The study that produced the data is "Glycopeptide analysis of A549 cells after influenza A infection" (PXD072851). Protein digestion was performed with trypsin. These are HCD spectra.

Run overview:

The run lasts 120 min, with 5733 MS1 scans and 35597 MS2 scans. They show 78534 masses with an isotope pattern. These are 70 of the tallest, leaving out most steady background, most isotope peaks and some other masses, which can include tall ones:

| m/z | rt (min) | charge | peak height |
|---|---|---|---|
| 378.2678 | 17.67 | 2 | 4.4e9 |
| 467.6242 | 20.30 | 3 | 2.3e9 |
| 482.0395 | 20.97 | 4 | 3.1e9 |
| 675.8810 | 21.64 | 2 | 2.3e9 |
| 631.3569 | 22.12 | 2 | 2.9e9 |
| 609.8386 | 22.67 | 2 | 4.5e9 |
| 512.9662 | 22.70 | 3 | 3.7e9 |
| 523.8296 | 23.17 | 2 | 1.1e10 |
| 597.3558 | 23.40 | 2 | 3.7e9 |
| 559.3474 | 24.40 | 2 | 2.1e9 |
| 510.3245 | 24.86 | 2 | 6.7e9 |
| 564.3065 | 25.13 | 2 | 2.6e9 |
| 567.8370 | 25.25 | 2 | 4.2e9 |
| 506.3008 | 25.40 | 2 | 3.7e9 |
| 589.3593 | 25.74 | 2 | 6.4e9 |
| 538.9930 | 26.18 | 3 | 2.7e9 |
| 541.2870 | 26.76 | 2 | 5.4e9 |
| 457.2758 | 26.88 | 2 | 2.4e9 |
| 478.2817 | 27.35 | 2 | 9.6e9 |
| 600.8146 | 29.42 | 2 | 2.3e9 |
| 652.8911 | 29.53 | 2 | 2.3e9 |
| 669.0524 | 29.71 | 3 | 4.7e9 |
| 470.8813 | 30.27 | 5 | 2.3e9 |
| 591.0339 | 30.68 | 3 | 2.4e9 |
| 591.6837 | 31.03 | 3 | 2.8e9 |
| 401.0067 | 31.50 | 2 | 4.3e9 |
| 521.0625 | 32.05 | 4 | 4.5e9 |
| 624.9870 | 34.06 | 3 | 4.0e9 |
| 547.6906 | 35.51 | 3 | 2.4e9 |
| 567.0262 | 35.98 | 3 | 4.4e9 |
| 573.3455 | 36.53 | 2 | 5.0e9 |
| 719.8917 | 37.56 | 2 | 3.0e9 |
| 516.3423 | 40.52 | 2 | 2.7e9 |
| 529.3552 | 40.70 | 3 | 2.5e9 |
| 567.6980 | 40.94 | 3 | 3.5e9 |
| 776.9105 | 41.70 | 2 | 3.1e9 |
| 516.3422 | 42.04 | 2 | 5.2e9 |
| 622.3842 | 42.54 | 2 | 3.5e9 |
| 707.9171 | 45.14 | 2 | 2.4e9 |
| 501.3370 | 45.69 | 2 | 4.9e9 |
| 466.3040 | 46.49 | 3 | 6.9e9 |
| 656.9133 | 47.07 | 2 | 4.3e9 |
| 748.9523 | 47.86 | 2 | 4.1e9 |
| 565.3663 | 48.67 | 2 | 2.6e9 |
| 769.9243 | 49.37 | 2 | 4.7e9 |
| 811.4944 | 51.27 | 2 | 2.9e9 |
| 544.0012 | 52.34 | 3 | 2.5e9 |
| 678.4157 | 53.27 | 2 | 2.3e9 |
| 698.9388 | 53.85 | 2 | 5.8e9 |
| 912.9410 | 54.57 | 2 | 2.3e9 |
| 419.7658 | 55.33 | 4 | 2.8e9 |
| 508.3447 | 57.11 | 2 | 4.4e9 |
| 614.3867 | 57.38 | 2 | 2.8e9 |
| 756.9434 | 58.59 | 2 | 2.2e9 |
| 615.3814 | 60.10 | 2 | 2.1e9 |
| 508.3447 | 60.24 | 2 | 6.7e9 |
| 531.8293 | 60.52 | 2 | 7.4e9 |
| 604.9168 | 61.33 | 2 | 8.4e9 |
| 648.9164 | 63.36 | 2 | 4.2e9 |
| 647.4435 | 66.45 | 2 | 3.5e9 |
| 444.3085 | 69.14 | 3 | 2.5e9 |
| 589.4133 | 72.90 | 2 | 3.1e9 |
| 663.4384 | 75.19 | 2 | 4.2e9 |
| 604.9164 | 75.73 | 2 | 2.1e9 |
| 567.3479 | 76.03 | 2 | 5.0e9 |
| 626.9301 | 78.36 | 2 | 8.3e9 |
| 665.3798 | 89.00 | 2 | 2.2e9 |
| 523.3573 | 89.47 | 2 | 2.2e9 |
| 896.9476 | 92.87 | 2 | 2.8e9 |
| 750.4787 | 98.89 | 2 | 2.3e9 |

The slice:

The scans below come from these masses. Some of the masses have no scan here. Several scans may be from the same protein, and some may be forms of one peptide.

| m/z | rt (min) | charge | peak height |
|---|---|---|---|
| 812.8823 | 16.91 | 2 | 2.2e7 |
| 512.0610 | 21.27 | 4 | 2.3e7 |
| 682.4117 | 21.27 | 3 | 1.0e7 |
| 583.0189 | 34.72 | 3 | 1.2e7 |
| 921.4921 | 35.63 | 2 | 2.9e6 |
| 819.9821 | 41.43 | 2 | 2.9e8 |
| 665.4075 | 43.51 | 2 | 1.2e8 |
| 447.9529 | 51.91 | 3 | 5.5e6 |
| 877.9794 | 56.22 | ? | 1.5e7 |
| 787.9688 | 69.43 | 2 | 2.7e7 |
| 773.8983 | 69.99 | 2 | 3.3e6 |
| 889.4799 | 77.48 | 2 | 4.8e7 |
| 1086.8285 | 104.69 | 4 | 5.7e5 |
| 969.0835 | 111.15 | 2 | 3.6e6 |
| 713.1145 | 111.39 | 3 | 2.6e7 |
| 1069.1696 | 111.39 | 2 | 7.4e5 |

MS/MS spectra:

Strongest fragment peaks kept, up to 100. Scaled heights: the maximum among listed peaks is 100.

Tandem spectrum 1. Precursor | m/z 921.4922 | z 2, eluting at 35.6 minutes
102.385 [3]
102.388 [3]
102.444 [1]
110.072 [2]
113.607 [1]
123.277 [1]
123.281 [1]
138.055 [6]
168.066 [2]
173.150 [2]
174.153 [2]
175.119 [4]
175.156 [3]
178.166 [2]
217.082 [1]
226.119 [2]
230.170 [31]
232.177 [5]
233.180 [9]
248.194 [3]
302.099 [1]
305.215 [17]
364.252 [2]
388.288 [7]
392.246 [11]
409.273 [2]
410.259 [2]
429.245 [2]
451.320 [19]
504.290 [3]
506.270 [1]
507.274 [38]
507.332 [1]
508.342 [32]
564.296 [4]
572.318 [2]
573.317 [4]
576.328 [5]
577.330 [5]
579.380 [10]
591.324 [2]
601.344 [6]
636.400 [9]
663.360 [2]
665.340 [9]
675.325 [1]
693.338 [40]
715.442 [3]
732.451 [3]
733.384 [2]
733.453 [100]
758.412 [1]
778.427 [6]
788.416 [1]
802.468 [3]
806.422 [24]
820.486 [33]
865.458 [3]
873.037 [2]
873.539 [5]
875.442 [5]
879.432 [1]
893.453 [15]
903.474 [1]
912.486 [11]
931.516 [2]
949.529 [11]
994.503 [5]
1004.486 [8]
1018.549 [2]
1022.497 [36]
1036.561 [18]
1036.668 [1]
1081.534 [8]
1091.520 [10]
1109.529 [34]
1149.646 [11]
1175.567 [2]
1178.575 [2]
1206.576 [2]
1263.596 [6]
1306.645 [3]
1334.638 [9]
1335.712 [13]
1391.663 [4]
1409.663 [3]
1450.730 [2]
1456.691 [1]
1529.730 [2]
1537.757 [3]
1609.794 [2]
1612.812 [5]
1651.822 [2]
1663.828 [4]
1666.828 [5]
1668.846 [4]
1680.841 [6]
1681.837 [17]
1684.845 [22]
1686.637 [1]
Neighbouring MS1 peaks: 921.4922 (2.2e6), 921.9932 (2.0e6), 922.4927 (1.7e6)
Identified fragments:
217.082: int SE
226.119: int PGA
302.099: int N[Deamidated]GE
305.215: cleaved tag
364.252: a1+
392.246: b1+
451.320: y1+
507.274: b2+
508.342: y2+
564.296: b3+
579.380: y3+
636.400: y4+
665.340: a4+
675.325: b4-H2O+
693.338: b4+
733.453: y5+
778.427: a5+
788.416: b5-H2O+
802.468: y6-H2O+
806.422: b5+
820.486: y6+
865.458: a6+
875.442: b6-H2O+
893.453: b6+
912.486: parent-H2O++
931.516: y7-H2O+
949.529: y7+
994.503: a7+
1004.486: b7-H2O+
1018.549: y8-H2O+
1022.497: b7+
1036.561: y8+
1081.534: a8+
1091.520: b8-H2O+
1109.529: b8+
1149.646: y9+
1206.576: b9+
1263.596: b10+
1306.645: a11+
1334.638: b11+
1335.712: y11+
1391.663: b12+
1450.730: y12+
Peptide matches:
* [TMTpro]-SN[Deamidated]GELSESPGAGK[TMTpro], confident, 99%
Source protein: Nucleosome-remodeling factor subunit BPTF (BPTF, Q12830)

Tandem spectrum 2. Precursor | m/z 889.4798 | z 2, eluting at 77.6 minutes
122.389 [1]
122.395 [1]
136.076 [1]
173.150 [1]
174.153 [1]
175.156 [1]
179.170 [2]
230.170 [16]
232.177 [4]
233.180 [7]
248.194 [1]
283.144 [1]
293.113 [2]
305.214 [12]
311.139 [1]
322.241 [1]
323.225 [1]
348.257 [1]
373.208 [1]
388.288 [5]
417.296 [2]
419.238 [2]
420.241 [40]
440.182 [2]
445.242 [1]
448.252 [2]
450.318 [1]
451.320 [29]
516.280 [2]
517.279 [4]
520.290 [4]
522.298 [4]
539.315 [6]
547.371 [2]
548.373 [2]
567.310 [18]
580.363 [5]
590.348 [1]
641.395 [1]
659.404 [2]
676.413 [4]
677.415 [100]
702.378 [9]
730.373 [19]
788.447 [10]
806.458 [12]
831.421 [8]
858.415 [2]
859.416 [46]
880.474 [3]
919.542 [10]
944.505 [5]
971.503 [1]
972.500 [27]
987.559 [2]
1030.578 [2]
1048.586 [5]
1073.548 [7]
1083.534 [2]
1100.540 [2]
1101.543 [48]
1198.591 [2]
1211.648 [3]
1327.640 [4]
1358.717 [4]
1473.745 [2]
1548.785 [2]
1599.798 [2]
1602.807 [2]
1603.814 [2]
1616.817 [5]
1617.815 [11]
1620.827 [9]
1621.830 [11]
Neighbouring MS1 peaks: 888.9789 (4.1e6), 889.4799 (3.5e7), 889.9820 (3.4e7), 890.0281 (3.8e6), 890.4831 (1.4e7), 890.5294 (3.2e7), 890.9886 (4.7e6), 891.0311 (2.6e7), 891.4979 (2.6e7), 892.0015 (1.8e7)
Identified fragments:
136.076: imm. Y
283.144: int FY-CO
293.113: int YE
305.214: cleaved tag
311.139: int FY
420.241: b1+
440.182: int FYE
451.320: y1+
516.280: y6-NH3++
539.315: a2+
567.310: b2+
580.363: y2+
659.404: y3-H2O+
677.415: y3+
702.378: a3+
730.373: b3+
788.447: y4-H2O+
806.458: y4+
831.421: a4+
859.416: b4+
880.474: parent-H2O++
919.542: y5+
944.505: a5+
972.500: b5+
1030.578: y6-H2O+
1048.586: y6+
1073.548: a6+
1083.534: b6-H2O+
1101.543: b6+
1198.591: b7+
1211.648: y7+
1327.640: b8+
1358.717: y8+
Peptide matches:
* [TMTpro]-DFYELEPEK[TMTpro], confident, 99%
Source protein: Glycogen phosphorylase, brain form (PYGB, P11216)

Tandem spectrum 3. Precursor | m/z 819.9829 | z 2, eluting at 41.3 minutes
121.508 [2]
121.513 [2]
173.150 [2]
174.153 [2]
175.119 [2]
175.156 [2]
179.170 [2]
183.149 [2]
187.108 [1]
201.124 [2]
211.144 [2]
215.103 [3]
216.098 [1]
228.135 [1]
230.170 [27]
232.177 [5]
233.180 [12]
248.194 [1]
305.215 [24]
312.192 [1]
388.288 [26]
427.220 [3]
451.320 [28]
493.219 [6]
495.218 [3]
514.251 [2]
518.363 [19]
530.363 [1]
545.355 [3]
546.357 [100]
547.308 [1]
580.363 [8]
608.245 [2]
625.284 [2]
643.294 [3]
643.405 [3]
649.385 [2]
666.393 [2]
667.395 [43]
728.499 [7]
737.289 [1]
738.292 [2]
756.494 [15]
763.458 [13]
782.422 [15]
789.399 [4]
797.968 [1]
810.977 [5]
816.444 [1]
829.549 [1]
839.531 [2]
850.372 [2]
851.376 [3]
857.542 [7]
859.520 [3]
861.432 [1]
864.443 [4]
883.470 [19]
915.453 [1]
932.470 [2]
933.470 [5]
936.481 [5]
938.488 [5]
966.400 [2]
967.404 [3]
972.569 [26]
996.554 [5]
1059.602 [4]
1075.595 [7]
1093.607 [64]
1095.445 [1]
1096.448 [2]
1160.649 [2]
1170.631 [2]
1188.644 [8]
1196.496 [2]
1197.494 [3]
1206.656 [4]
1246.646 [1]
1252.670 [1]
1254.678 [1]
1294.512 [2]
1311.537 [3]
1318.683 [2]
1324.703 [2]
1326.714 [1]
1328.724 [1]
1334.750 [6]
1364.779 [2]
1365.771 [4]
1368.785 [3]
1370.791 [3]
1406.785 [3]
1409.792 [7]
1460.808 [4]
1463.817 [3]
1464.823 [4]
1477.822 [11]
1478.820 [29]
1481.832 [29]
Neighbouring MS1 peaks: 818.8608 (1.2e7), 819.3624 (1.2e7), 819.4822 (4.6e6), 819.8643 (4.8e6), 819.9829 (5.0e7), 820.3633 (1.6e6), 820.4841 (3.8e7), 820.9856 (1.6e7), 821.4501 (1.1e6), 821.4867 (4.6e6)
Identified fragments:
183.149: int PL-CO
211.144: int PL
305.215: cleaved tag
312.192: int PLT
427.220: int PLTD
451.320: y1+
514.251: int PLTDS
518.363: a2+
530.363: int K[TMTpro]P
546.357: b2+
547.308: y7++
580.363: y2+
643.294: int PLTDSE
643.405: b3+
649.385: y3-H2O+
667.395: y3+
728.499: a4+
756.494: b4+
763.458: y8++
782.422: y4+
810.977: parent-H2O++
829.549: a5+
839.531: b5-H2O+
857.542: b5+
883.470: y5+
972.569: b6+
996.554: y6+
1059.602: b7+
1075.595: y7-H2O+
1093.607: y7+
1160.649: a8+
1170.631: b8-H2O+
1188.644: b8+
Peptide matches:
* [Acetyl]-AK[TMTpro]PLTDSEK[TMTpro], confident, 99%
Source protein: Glycogen phosphorylase, brain form (PYGB, P11216)

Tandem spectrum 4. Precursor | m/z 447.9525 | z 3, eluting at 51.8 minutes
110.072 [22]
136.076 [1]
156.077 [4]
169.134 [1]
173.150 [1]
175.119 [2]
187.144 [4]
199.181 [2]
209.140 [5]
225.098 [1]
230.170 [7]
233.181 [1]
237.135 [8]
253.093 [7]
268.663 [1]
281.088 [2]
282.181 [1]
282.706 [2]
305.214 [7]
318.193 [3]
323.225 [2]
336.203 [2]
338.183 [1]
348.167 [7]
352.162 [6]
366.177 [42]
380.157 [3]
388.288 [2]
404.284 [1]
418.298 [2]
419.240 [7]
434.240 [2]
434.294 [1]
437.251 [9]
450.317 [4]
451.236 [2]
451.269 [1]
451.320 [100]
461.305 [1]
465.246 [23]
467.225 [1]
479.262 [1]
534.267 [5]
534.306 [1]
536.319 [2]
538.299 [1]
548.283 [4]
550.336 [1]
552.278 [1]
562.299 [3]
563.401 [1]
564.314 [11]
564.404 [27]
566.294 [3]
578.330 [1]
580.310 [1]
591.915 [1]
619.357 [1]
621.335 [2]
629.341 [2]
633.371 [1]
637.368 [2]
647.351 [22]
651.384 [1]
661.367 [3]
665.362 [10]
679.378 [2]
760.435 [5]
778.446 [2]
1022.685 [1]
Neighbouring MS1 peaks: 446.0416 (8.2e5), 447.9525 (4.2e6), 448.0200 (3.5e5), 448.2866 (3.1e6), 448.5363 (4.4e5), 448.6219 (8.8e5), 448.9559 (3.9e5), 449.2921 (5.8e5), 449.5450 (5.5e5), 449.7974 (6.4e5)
Identified fragments:
110.072: imm. H
209.140: int HV-CO
225.098: int DH-CO
237.135: int HV
253.093: int DH
282.706: y2++
305.214: cleaved tag
336.203: int HVV
338.183: a3+
348.167: b3-H2O+
352.162: int DHV
366.177: b3+
434.294: y1-NH3+
437.251: a4+
451.320: y1+
465.246: b4+
536.319: a5+
564.314: b5+
564.404: y2+
637.368: a6+
647.351: b6-H2O+
665.362: b6+
760.435: b7-H2O+
778.446: b7+
Peptide matches:
* LDHVVTIIK[TMTpro], confident, 99%
Source protein: Protein arginine N-methyltransferase 1 (PRMT1, Q99873)

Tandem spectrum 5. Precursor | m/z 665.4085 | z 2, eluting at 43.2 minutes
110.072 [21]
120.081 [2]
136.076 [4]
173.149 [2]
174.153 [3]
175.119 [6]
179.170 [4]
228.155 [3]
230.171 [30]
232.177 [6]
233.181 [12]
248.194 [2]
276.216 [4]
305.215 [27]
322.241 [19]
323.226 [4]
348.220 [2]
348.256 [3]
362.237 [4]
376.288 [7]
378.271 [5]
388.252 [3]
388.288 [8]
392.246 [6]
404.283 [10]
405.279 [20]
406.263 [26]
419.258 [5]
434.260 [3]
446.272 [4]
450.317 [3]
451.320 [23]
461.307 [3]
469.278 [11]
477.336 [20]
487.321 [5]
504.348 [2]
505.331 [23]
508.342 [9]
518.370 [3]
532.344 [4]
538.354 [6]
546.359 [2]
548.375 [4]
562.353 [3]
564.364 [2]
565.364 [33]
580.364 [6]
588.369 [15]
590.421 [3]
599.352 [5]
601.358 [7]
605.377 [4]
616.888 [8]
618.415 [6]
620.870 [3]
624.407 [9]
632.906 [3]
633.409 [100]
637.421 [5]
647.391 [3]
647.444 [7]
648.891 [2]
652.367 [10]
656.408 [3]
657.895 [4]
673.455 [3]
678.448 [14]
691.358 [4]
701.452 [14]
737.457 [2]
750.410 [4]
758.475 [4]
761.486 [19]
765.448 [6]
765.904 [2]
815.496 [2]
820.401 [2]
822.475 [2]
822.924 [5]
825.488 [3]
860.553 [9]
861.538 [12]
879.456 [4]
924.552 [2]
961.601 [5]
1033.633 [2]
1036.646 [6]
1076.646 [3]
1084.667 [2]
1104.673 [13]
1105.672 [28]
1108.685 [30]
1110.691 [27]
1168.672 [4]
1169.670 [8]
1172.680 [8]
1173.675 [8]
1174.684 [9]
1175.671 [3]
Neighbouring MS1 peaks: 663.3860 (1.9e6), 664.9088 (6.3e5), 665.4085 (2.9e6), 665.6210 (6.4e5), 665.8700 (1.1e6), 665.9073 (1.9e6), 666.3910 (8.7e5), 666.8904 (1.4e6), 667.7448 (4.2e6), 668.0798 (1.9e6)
Identified fragments:
305.215: cleaved tag
378.271: a1+
406.263: b1+
451.320: y1+
477.336: a2+
487.321: b2-H2O+
505.331: b2+
508.342: y2+
565.364: y3+
588.369: b3-CH4SO+
633.409: parent-CH4SO++
652.367: b3+
656.408: parent-H2O++
678.448: y4+
701.452: b4-CH4SO+
737.457: a4+
758.475: b5-CH4SO+
761.486: y5-CH4SO+
765.448: b4+
815.496: b6-CH4SO+
822.475: b5+
825.488: y5+
860.553: y6-CH4SO+
924.552: y6+
Peptide matches:
* [TMTpro]-TVM[Oxidation]IGGK[TMTpro], confident, 99%
Source protein: Glycogen phosphorylase, brain form (PYGB, P11216) (or a close relative)

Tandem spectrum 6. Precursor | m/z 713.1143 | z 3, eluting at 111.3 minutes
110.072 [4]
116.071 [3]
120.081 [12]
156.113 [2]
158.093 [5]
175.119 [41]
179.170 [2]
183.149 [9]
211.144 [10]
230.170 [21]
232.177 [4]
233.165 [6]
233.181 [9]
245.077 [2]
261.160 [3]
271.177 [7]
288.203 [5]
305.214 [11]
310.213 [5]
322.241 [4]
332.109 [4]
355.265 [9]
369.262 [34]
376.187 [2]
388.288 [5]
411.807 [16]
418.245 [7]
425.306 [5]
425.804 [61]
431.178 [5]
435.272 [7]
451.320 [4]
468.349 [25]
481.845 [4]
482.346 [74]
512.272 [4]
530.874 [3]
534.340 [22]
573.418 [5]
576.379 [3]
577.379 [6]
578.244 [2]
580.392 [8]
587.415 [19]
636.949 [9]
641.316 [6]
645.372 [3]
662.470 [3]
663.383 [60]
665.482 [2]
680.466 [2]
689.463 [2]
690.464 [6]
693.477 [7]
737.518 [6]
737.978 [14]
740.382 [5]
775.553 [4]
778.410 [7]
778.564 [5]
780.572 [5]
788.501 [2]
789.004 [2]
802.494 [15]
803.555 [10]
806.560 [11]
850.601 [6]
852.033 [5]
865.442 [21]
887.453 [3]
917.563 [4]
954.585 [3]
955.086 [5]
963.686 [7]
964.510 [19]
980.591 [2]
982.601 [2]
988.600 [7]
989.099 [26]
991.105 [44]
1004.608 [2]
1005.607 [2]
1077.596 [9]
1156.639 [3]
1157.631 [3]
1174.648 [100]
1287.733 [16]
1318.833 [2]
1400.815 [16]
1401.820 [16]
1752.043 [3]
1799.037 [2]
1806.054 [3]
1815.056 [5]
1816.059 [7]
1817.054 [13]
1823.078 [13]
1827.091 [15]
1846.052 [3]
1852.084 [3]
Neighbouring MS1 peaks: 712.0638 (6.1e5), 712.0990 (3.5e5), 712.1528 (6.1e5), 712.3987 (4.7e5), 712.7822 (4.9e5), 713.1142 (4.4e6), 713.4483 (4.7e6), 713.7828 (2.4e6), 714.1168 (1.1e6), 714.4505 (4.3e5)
Identified fragments:
120.081: imm. F
158.093: y1-NH3+
175.119: y1+
183.149: int LP-CO
211.144: int LP
233.165: int FI-CO
245.077: int DE
261.160: int FI
271.177: y2-NH3+
288.203: y2+
305.214: cleaved tag
310.213: int PLV
332.109: int SDE
369.262: b1++
376.187: int EVF
418.245: y3-NH3+
425.804: b2++
431.178: int VSDE
435.272: y3+
482.346: b3++
512.272: int PLVSD
530.874: b4++
534.340: y4+
587.415: b5++
636.949: b6++
641.316: int PLVSDE
645.372: y5-H2O+
663.383: y5+
680.466: b7++
737.518: b1+
737.978: b8++
778.410: y6+
802.494: b9++
850.601: b2+
852.033: b10++
865.442: y7+
963.686: b3+
964.510: y8+
1077.596: y9+
1156.639: y10-H2O+
1157.631: y10-NH3+
1174.648: y10+
1287.733: y11+
1400.815: y12+
1401.820: y12+ isotope
Peptide matches:
* [TMTpro]-K[TMTpro]LLPLVSDEVFIR, confident, 99%
Source protein: Glycogen phosphorylase, brain form (PYGB, P11216)

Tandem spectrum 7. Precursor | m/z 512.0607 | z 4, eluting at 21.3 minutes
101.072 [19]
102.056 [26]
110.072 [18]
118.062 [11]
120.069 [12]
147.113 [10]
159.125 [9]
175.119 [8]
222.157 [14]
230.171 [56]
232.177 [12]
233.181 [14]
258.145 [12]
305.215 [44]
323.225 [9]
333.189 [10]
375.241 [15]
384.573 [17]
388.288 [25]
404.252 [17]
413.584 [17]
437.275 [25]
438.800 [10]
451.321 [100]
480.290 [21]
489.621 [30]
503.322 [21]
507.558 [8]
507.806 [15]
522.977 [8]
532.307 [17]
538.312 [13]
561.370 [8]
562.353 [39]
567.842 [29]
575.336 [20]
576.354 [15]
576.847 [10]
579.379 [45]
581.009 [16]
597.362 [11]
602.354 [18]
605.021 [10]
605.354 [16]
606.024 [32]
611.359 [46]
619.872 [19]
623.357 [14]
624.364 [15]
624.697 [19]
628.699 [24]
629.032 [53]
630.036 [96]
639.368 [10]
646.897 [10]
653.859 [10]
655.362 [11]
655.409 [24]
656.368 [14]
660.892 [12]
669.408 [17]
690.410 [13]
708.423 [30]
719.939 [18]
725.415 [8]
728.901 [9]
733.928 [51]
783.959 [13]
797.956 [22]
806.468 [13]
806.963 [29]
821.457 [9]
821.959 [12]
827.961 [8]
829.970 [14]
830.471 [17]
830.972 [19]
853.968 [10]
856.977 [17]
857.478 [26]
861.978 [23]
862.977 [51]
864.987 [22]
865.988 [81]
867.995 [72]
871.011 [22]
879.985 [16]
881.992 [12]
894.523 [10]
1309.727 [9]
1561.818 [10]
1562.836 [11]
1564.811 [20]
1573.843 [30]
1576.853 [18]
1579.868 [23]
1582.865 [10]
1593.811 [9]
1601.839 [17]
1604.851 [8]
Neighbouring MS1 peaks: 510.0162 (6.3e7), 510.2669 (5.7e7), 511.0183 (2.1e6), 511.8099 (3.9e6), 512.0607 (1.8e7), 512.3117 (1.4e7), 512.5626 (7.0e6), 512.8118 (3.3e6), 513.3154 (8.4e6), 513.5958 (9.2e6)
Identified fragments:
101.072: imm. Q
102.056: imm. E
305.215: cleaved tag
384.573: b4+++
404.252: y4++
413.584: b5+++
438.800: b2-NH3++
451.321: y1+
489.621: b7+++
503.322: b3-NH3++
507.558: parent-H2O++++
507.806: parent-NH3++++
532.307: b8+++
561.370: y2-H2O+
562.353: y2-NH3+
567.842: b4-NH3++
576.354: b4++
579.379: y2+
611.359: b5-NH3++
619.872: b5++
660.892: b6-NH3++
669.408: b6++
690.410: y3-H2O+
708.423: y3+
725.415: b7-NH3++
733.928: b7++
797.956: b8++
894.523: y5+
Peptide matches:
* [TMTpro]-K[TMTpro]REESVEQK[TMTpro], probable, 95%
Source protein: Nucleosome-remodeling factor subunit BPTF (BPTF, Q12830)

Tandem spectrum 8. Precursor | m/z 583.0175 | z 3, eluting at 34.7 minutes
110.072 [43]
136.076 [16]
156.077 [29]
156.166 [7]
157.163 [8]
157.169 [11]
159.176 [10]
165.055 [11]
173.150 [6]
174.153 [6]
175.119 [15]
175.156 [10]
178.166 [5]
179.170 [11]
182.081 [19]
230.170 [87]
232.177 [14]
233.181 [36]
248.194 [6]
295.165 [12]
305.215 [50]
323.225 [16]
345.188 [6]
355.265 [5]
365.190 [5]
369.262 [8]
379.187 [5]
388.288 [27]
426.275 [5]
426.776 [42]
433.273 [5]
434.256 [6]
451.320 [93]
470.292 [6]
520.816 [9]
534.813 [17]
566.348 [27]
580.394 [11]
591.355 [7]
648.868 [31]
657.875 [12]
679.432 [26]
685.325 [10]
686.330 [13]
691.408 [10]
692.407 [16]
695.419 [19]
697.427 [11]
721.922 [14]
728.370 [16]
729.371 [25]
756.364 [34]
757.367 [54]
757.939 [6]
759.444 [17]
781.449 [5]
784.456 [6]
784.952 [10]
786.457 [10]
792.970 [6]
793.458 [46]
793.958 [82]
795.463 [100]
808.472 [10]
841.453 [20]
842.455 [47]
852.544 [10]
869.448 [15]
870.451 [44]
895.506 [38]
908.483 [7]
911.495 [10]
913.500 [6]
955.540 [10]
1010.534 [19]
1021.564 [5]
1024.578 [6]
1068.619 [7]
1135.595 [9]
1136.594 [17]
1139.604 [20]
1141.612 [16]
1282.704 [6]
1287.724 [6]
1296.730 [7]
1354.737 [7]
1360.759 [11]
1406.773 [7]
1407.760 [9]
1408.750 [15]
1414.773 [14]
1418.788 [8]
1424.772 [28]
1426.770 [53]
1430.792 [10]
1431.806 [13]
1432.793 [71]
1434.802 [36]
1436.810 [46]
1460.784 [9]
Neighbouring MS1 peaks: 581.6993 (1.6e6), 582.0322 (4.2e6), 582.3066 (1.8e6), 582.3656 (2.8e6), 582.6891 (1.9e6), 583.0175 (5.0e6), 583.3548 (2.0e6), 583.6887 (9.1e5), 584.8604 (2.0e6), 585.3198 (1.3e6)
Identified fragments:
305.215: cleaved tag
369.262: b1++
426.776: b2++
451.320: y1+
470.292: b3++
534.813: b4++
566.348: y2+
591.355: b5++
648.868: b6++
679.432: y3+
808.472: y4+
852.544: b2+
895.506: y5+
1010.534: y6+
1068.619: b4+
1296.730: b6+
Peptide matches:
* [TMTpro]-K[TMTpro]DSELDK[TMTpro], confident, 99%
Source protein: Protein phosphatase 1B (PPM1B, O75688)

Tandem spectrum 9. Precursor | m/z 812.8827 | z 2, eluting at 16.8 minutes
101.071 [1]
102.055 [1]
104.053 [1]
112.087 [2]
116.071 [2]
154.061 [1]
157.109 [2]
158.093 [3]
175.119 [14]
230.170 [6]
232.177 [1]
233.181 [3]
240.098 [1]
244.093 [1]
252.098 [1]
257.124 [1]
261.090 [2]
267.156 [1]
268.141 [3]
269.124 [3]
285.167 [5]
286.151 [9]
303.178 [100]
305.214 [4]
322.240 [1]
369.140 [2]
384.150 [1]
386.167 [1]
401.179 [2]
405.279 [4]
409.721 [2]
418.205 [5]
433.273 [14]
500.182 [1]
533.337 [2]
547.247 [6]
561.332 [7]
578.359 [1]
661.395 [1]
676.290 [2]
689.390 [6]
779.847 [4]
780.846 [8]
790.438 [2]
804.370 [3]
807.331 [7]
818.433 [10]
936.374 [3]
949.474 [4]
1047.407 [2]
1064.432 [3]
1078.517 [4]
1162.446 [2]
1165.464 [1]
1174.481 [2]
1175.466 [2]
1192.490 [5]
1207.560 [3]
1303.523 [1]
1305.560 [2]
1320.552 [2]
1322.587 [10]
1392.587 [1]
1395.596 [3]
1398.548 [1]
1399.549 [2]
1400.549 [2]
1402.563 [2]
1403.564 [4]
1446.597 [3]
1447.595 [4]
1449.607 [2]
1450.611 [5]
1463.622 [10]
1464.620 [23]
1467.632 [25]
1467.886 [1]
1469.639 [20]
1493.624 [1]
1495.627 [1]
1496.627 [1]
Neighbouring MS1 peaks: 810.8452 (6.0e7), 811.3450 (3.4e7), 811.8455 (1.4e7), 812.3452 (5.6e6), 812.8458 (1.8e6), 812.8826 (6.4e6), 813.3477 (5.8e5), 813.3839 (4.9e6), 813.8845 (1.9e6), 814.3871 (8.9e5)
Identified fragments:
101.071: imm. Q
102.055: imm. E
104.053: imm. M
112.087: imm. R-NH3
157.109: y1-H2O+
158.093: y1-NH3+
175.119: y1+
244.093: int DQ
257.124: int QQ
261.090: int EM
285.167: y2-H2O+
286.151: y2-NH3+
303.178: y2+
305.214: cleaved tag
386.167: int QQE
401.179: y3-NH3+
405.279: a1+
418.205: y3+
433.273: b1+
533.337: a2+
547.247: y4+
561.332: b2+
661.395: a3+
676.290: y5+
689.390: b3+
790.438: a4+
804.370: parent-NH3++
807.331: y6+
818.433: b4+
936.374: y7+
949.474: b5+
1047.407: y8-NH3+
1064.432: y8+
1078.517: b6+
1174.481: y9-H2O+
1175.466: y9-NH3+
1192.490: y9+
1207.560: b7+
1305.560: b8-NH3+
1322.587: b8+
Peptide matches:
* [TMTpro]-QQQEMEEDQR, confident, 99%
Source protein: Focal adhesion kinase 1 (PTK2, Q05397)

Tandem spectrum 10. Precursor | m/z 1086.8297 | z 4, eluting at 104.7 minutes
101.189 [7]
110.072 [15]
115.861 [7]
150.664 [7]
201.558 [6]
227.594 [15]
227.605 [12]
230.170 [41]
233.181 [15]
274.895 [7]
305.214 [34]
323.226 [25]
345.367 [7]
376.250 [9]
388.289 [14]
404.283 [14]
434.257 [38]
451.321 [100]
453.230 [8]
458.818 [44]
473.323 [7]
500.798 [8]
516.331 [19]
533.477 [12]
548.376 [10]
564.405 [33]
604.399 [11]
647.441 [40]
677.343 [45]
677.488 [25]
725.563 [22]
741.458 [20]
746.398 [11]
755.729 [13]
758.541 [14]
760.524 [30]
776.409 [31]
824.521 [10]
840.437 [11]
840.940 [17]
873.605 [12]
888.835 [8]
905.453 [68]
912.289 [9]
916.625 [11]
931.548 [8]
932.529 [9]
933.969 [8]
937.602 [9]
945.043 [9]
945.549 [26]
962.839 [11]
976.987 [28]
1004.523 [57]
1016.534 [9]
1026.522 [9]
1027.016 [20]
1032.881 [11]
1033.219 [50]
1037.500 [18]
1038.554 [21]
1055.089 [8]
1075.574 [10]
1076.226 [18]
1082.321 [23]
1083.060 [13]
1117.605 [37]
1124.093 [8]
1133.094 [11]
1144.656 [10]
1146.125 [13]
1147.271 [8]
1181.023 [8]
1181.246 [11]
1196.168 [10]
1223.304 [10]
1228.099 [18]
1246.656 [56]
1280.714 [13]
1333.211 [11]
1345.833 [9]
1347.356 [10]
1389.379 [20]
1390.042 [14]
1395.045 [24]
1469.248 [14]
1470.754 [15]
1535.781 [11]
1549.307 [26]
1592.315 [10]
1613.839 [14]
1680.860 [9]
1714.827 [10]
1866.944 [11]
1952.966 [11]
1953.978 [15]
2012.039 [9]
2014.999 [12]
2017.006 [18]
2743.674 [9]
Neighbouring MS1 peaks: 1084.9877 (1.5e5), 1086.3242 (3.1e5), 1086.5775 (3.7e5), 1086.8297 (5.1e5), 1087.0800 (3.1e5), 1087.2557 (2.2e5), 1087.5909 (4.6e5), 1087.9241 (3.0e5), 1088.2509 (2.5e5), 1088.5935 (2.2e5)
Identified fragments:
305.214: cleaved tag
434.257: b1+
451.321: y1+
458.818: y5++
516.331: y6++
647.441: y3+
677.343: b3+
746.398: y10++
760.524: y4+
776.409: b4+
840.437: y12++
840.940: y12++ isotope
905.453: b5+
916.625: y5+
945.043: b11++
945.549: b11++ isotope
962.839: y20+++
976.987: y15++
1004.523: b6+
1026.522: y16++
1027.016: y16++ isotope
1032.881: y22+++
1033.219: y22+++ isotope
1083.060: y17++
1117.605: b7+
1146.125: b14++
1246.656: b8+
1952.966: y15+
1953.978: y15+ isotope
Peptide matches:
* [TMTpro]-EQDVEVLEPLK[TMTpro]C[Carbamidomethyl]ELVSGESTGNC[Carbamidomethyl]EDRLPVK[TMTpro] isolated at M+2, confident, 99%
Source protein: Nucleosome-remodeling factor subunit BPTF (BPTF, Q12830)

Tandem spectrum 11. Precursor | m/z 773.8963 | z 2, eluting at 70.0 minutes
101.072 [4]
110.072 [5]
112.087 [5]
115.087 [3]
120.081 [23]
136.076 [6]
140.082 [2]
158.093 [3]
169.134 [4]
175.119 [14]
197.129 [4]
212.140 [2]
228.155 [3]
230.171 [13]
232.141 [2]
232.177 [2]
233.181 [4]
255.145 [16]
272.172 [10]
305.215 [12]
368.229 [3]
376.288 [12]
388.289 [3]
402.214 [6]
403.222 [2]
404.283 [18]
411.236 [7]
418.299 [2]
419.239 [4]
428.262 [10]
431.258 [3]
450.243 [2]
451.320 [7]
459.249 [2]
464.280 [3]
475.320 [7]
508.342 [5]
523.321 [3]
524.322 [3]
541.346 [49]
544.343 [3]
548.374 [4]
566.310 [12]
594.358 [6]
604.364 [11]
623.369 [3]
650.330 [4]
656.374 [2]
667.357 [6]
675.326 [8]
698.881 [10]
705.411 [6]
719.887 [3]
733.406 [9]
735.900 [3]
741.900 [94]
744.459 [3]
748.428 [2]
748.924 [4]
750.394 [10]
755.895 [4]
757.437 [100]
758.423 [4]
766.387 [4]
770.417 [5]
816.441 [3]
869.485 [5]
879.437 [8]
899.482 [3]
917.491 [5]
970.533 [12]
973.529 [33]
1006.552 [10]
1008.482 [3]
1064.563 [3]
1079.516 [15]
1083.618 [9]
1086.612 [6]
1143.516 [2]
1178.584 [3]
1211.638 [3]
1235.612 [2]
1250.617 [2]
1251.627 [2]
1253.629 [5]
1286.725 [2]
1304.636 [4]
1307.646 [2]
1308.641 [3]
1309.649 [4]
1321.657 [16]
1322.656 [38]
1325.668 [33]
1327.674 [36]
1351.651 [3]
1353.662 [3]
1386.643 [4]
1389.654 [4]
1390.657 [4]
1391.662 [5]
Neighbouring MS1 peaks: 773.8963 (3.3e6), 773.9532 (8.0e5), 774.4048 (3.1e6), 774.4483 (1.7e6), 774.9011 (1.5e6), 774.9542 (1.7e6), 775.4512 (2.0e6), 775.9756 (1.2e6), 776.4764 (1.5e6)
Identified fragments:
112.087: imm. R-NH3
120.081: imm. F
158.093: y1-NH3+
175.119: y1+
255.145: y2-NH3+
272.172: y2+
305.215: cleaved tag
376.288: a1+
402.214: y3-NH3+
404.283: b1+
419.239: y3+
475.320: b2+
566.310: y4+
604.364: b3+
650.330: y5-NH3+
667.357: y5+
705.411: a4+
733.406: b4+
741.900: parent-CH4SO++
750.394: y6-CH4SO+
816.441: b5-CH4SO+
879.437: y7-CH4SO+
917.491: b6-CH4SO+
1008.482: y8-CH4SO+
1064.563: b7-CH4SO+
1079.516: y9-CH4SO+
1143.516: y9+
Peptide matches:
* [TMTpro]-VAEEM[Oxidation]TFFPR, confident, 99%
Source protein: Torsin-1B (TOR1B, O14657)

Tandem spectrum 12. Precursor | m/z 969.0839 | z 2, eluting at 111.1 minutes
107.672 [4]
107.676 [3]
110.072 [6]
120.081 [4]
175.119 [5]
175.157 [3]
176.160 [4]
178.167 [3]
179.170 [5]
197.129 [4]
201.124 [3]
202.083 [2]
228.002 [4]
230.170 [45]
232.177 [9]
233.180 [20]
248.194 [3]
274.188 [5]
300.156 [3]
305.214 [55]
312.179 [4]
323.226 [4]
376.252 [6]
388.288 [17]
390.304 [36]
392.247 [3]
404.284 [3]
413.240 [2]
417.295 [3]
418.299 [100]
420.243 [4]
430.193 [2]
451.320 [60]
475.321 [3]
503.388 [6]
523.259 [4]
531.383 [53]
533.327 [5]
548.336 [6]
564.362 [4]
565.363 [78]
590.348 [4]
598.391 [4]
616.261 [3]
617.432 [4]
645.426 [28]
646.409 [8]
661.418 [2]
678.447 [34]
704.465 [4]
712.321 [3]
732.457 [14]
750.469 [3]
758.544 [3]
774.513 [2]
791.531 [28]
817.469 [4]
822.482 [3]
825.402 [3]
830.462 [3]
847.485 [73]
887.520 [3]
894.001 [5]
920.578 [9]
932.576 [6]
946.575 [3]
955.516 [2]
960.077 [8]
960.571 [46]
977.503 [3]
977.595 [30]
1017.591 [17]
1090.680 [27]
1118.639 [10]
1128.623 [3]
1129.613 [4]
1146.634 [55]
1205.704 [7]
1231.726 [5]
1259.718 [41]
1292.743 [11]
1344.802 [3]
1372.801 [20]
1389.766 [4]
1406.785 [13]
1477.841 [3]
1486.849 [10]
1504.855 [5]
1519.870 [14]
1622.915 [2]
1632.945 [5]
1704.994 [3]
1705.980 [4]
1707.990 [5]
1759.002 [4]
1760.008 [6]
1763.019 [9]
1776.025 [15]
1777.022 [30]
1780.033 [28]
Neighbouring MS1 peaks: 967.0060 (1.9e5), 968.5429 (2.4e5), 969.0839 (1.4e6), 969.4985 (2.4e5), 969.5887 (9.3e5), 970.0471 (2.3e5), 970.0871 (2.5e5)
Identified fragments:
202.083: int NS
300.156: int LGE
305.214: cleaved tag
390.304: a1+
413.240: int LGEL
418.299: b1+
430.193: int LNSD
451.320: y1+
503.388: a2+
531.383: b2+
548.336: y2-NH3+
565.363: y2+
617.432: a3+
645.426: b3+
661.418: y3-NH3+
678.447: y3+
704.465: a4+
732.457: b4+
774.513: y4-NH3+
791.531: y4+
830.462: b5-NH3+
847.485: b5+
920.578: y5+
932.576: a6+
960.077: parent-H2O++
960.571: b6+
977.595: y6+
1017.591: b7+
1090.680: y7+
1118.639: a8+
1128.623: b8-H2O+
1129.613: b8-NH3+
1146.634: b8+
1205.704: y8+
1231.726: a9+
1259.718: b9+
1292.743: y9+
1344.802: a10+
1372.801: b10+
1389.766: y10-NH3+
1406.785: y10+
1486.849: b11+
1519.870: y11+
Peptide matches:
* [TMTpro]-LLNSDLGELINK[TMTpro], confident, 99%
Source protein: Focal adhesion kinase 1 (PTK2, Q05397)

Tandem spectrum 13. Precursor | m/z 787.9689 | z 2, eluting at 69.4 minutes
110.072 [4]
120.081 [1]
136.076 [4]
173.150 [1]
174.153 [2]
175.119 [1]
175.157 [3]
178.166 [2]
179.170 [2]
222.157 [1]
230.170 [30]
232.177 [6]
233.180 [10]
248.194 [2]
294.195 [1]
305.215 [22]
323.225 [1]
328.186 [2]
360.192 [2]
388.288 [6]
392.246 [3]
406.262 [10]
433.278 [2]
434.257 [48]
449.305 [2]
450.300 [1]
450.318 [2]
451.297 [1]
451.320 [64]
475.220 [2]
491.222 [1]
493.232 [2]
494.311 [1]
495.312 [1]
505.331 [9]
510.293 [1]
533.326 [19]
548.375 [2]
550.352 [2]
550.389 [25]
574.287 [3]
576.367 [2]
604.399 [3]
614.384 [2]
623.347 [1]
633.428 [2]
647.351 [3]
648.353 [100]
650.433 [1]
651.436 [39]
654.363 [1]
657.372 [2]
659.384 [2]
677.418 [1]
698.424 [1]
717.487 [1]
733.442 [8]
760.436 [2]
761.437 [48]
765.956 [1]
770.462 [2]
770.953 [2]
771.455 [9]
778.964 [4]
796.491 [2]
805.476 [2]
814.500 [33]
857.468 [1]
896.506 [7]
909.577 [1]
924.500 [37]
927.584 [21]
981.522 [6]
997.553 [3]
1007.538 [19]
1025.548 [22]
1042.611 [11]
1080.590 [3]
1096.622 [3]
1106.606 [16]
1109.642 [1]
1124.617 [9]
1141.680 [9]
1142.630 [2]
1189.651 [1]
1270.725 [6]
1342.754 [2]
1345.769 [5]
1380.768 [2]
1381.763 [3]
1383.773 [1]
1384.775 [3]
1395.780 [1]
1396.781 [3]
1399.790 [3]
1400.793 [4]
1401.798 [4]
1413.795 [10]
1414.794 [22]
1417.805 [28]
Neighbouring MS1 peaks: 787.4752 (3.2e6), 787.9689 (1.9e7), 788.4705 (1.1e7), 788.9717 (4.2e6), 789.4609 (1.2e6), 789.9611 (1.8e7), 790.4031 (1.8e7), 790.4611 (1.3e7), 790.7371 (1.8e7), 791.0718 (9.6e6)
Identified fragments:
136.076: imm. Y
305.215: cleaved tag
328.186: int VDI
406.262: a1+
434.257: b1+
451.320: y1+
493.232: int DIYT
505.331: a2+
533.326: b2+
550.389: y2+
633.428: y3-H2O+
648.353: b3+
651.436: y3+
733.442: a4+
761.437: b4+
778.964: parent-H2O++
796.491: y4-H2O+
814.500: y4+
896.506: a5+
909.577: y5-H2O+
924.500: b5+
927.584: y5+
997.553: a6+
1007.538: b6-H2O+
1025.548: b6+
1042.611: y6+
1096.622: a7+
1106.606: b7-H2O+
1124.617: b7+
1141.680: y7+
Peptide matches:
* [TMTpro]-EVDIYTVK[TMTpro], confident, 99%
Source protein: Protein arginine N-methyltransferase 1 (PRMT1, Q99873) (or a close relative)

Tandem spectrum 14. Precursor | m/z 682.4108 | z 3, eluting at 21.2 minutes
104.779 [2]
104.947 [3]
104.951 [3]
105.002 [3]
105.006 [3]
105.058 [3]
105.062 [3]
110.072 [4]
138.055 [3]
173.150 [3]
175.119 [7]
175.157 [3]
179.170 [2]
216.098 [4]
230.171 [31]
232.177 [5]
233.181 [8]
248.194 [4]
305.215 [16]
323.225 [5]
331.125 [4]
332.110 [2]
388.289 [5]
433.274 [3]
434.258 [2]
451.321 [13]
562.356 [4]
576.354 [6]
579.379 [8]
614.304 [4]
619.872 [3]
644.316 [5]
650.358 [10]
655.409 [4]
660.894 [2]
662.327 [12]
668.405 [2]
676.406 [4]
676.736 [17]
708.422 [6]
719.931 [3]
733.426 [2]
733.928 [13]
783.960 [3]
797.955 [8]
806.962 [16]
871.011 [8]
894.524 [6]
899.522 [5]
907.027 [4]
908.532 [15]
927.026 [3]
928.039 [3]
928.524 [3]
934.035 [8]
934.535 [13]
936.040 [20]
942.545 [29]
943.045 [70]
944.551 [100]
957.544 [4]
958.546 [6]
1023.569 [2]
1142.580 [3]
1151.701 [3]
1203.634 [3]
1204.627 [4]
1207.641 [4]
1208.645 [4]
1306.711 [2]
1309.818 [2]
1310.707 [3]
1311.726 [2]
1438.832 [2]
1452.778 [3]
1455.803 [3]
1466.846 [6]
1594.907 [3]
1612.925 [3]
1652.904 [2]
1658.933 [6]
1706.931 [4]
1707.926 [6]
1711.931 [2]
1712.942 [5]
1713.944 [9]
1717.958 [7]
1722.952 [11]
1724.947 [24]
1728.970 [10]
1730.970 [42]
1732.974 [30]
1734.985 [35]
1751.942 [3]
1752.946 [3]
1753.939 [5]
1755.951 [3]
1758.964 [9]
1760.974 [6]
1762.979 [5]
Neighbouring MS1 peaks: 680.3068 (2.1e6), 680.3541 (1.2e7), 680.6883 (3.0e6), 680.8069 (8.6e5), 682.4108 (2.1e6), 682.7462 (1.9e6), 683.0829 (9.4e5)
The same neutral mass as scan 7, in a different charge state and at about the same time. The peaks in common include that scan's b4++, b5++, b7++, b8++, y1+, y2+, y3+ and y5+.
Identified fragments:
305.215: cleaved tag
451.321: y1+
562.356: y2-NH3+
576.354: b4++
579.379: y2+
619.872: b5++
660.894: b6-NH3++
676.406: parent-H2O+++
676.736: parent-NH3+++
708.422: y3+
733.928: b7++
797.955: b8++
894.524: y5+
1023.569: y6+
1151.701: b4+
1466.846: b7+
1594.907: b8+
Peptide matches:
* [TMTpro]-K[TMTpro]REESVEQK[TMTpro], probable, 90%
Source protein: Nucleosome-remodeling factor subunit BPTF (BPTF, Q12830)

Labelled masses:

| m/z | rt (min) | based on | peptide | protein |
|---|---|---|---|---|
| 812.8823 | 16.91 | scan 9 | [TMTpro]-QQQEMEEDQR | PTK2 |
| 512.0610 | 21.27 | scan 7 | [TMTpro]-K[TMTpro]REESVEQK[TMTpro] | BPTF |
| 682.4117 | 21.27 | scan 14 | [TMTpro]-K[TMTpro]REESVEQK[TMTpro] | BPTF |
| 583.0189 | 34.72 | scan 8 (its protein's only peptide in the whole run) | [TMTpro]-K[TMTpro]DSELDK[TMTpro] | PPM1B (rests on one peptide) |
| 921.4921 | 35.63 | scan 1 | [TMTpro]-SN[Deamidated]GELSESPGAGK[TMTpro] | BPTF |
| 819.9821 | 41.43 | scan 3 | [Acetyl]-AK[TMTpro]PLTDSEK[TMTpro] | PYGB |
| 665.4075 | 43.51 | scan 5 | [TMTpro]-TVM[Oxidation]IGGK[TMTpro] | PYGB (or a close relative) |
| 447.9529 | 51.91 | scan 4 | LDHVVTIIK[TMTpro] | PRMT1 |
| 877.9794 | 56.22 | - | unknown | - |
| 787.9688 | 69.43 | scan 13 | [TMTpro]-EVDIYTVK[TMTpro] | PRMT1 (or a close relative) |
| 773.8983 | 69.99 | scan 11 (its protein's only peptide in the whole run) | [TMTpro]-VAEEM[Oxidation]TFFPR | TOR1B (rests on one peptide) |
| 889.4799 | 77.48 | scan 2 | [TMTpro]-DFYELEPEK[TMTpro] | PYGB |
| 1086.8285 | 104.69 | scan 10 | [TMTpro]-EQDVEVLEPLK[TMTpro]C[Carbamidomethyl]ELVSGESTGNC[Carbamidomethyl]EDRLPVK[TMTpro] isolated at M+2 | BPTF |
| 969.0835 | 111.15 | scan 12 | [TMTpro]-LLNSDLGELINK[TMTpro] | PTK2 |
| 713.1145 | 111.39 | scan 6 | [TMTpro]-K[TMTpro]LLPLVSDEVFIR | PYGB |
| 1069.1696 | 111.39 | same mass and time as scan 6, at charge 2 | [TMTpro]-K[TMTpro]LLPLVSDEVFIR | PYGB |

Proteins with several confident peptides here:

- Scans 1, 7, 10 and 14: 3 peptides of Nucleosome-remodeling factor subunit BPTF (BPTF, Q12830). These scans cover residues 756-768, 1449-1478 and 2720-2728 of its 3046 residues.
- Scans 2, 3, 5 and 6: 4 peptides of Glycogen phosphorylase, brain form (PYGB, P11216). These scans cover residues 2-10, 471-479, 521-533 and 603-609 of its 843 residues. 1 of the peptides could also come from a close relative.
- Scans 4 and 13: 2 peptides of Protein arginine N-methyltransferase 1 (PRMT1, Q99873). These scans cover residues 135-143 and 254-261 of its 371 residues. 1 of the peptides could also come from a close relative.
- Scans 9 and 12: 2 peptides of Focal adhesion kinase 1 (PTK2, Q05397). These scans cover residues 815-824 and 989-1000 of its 1052 residues.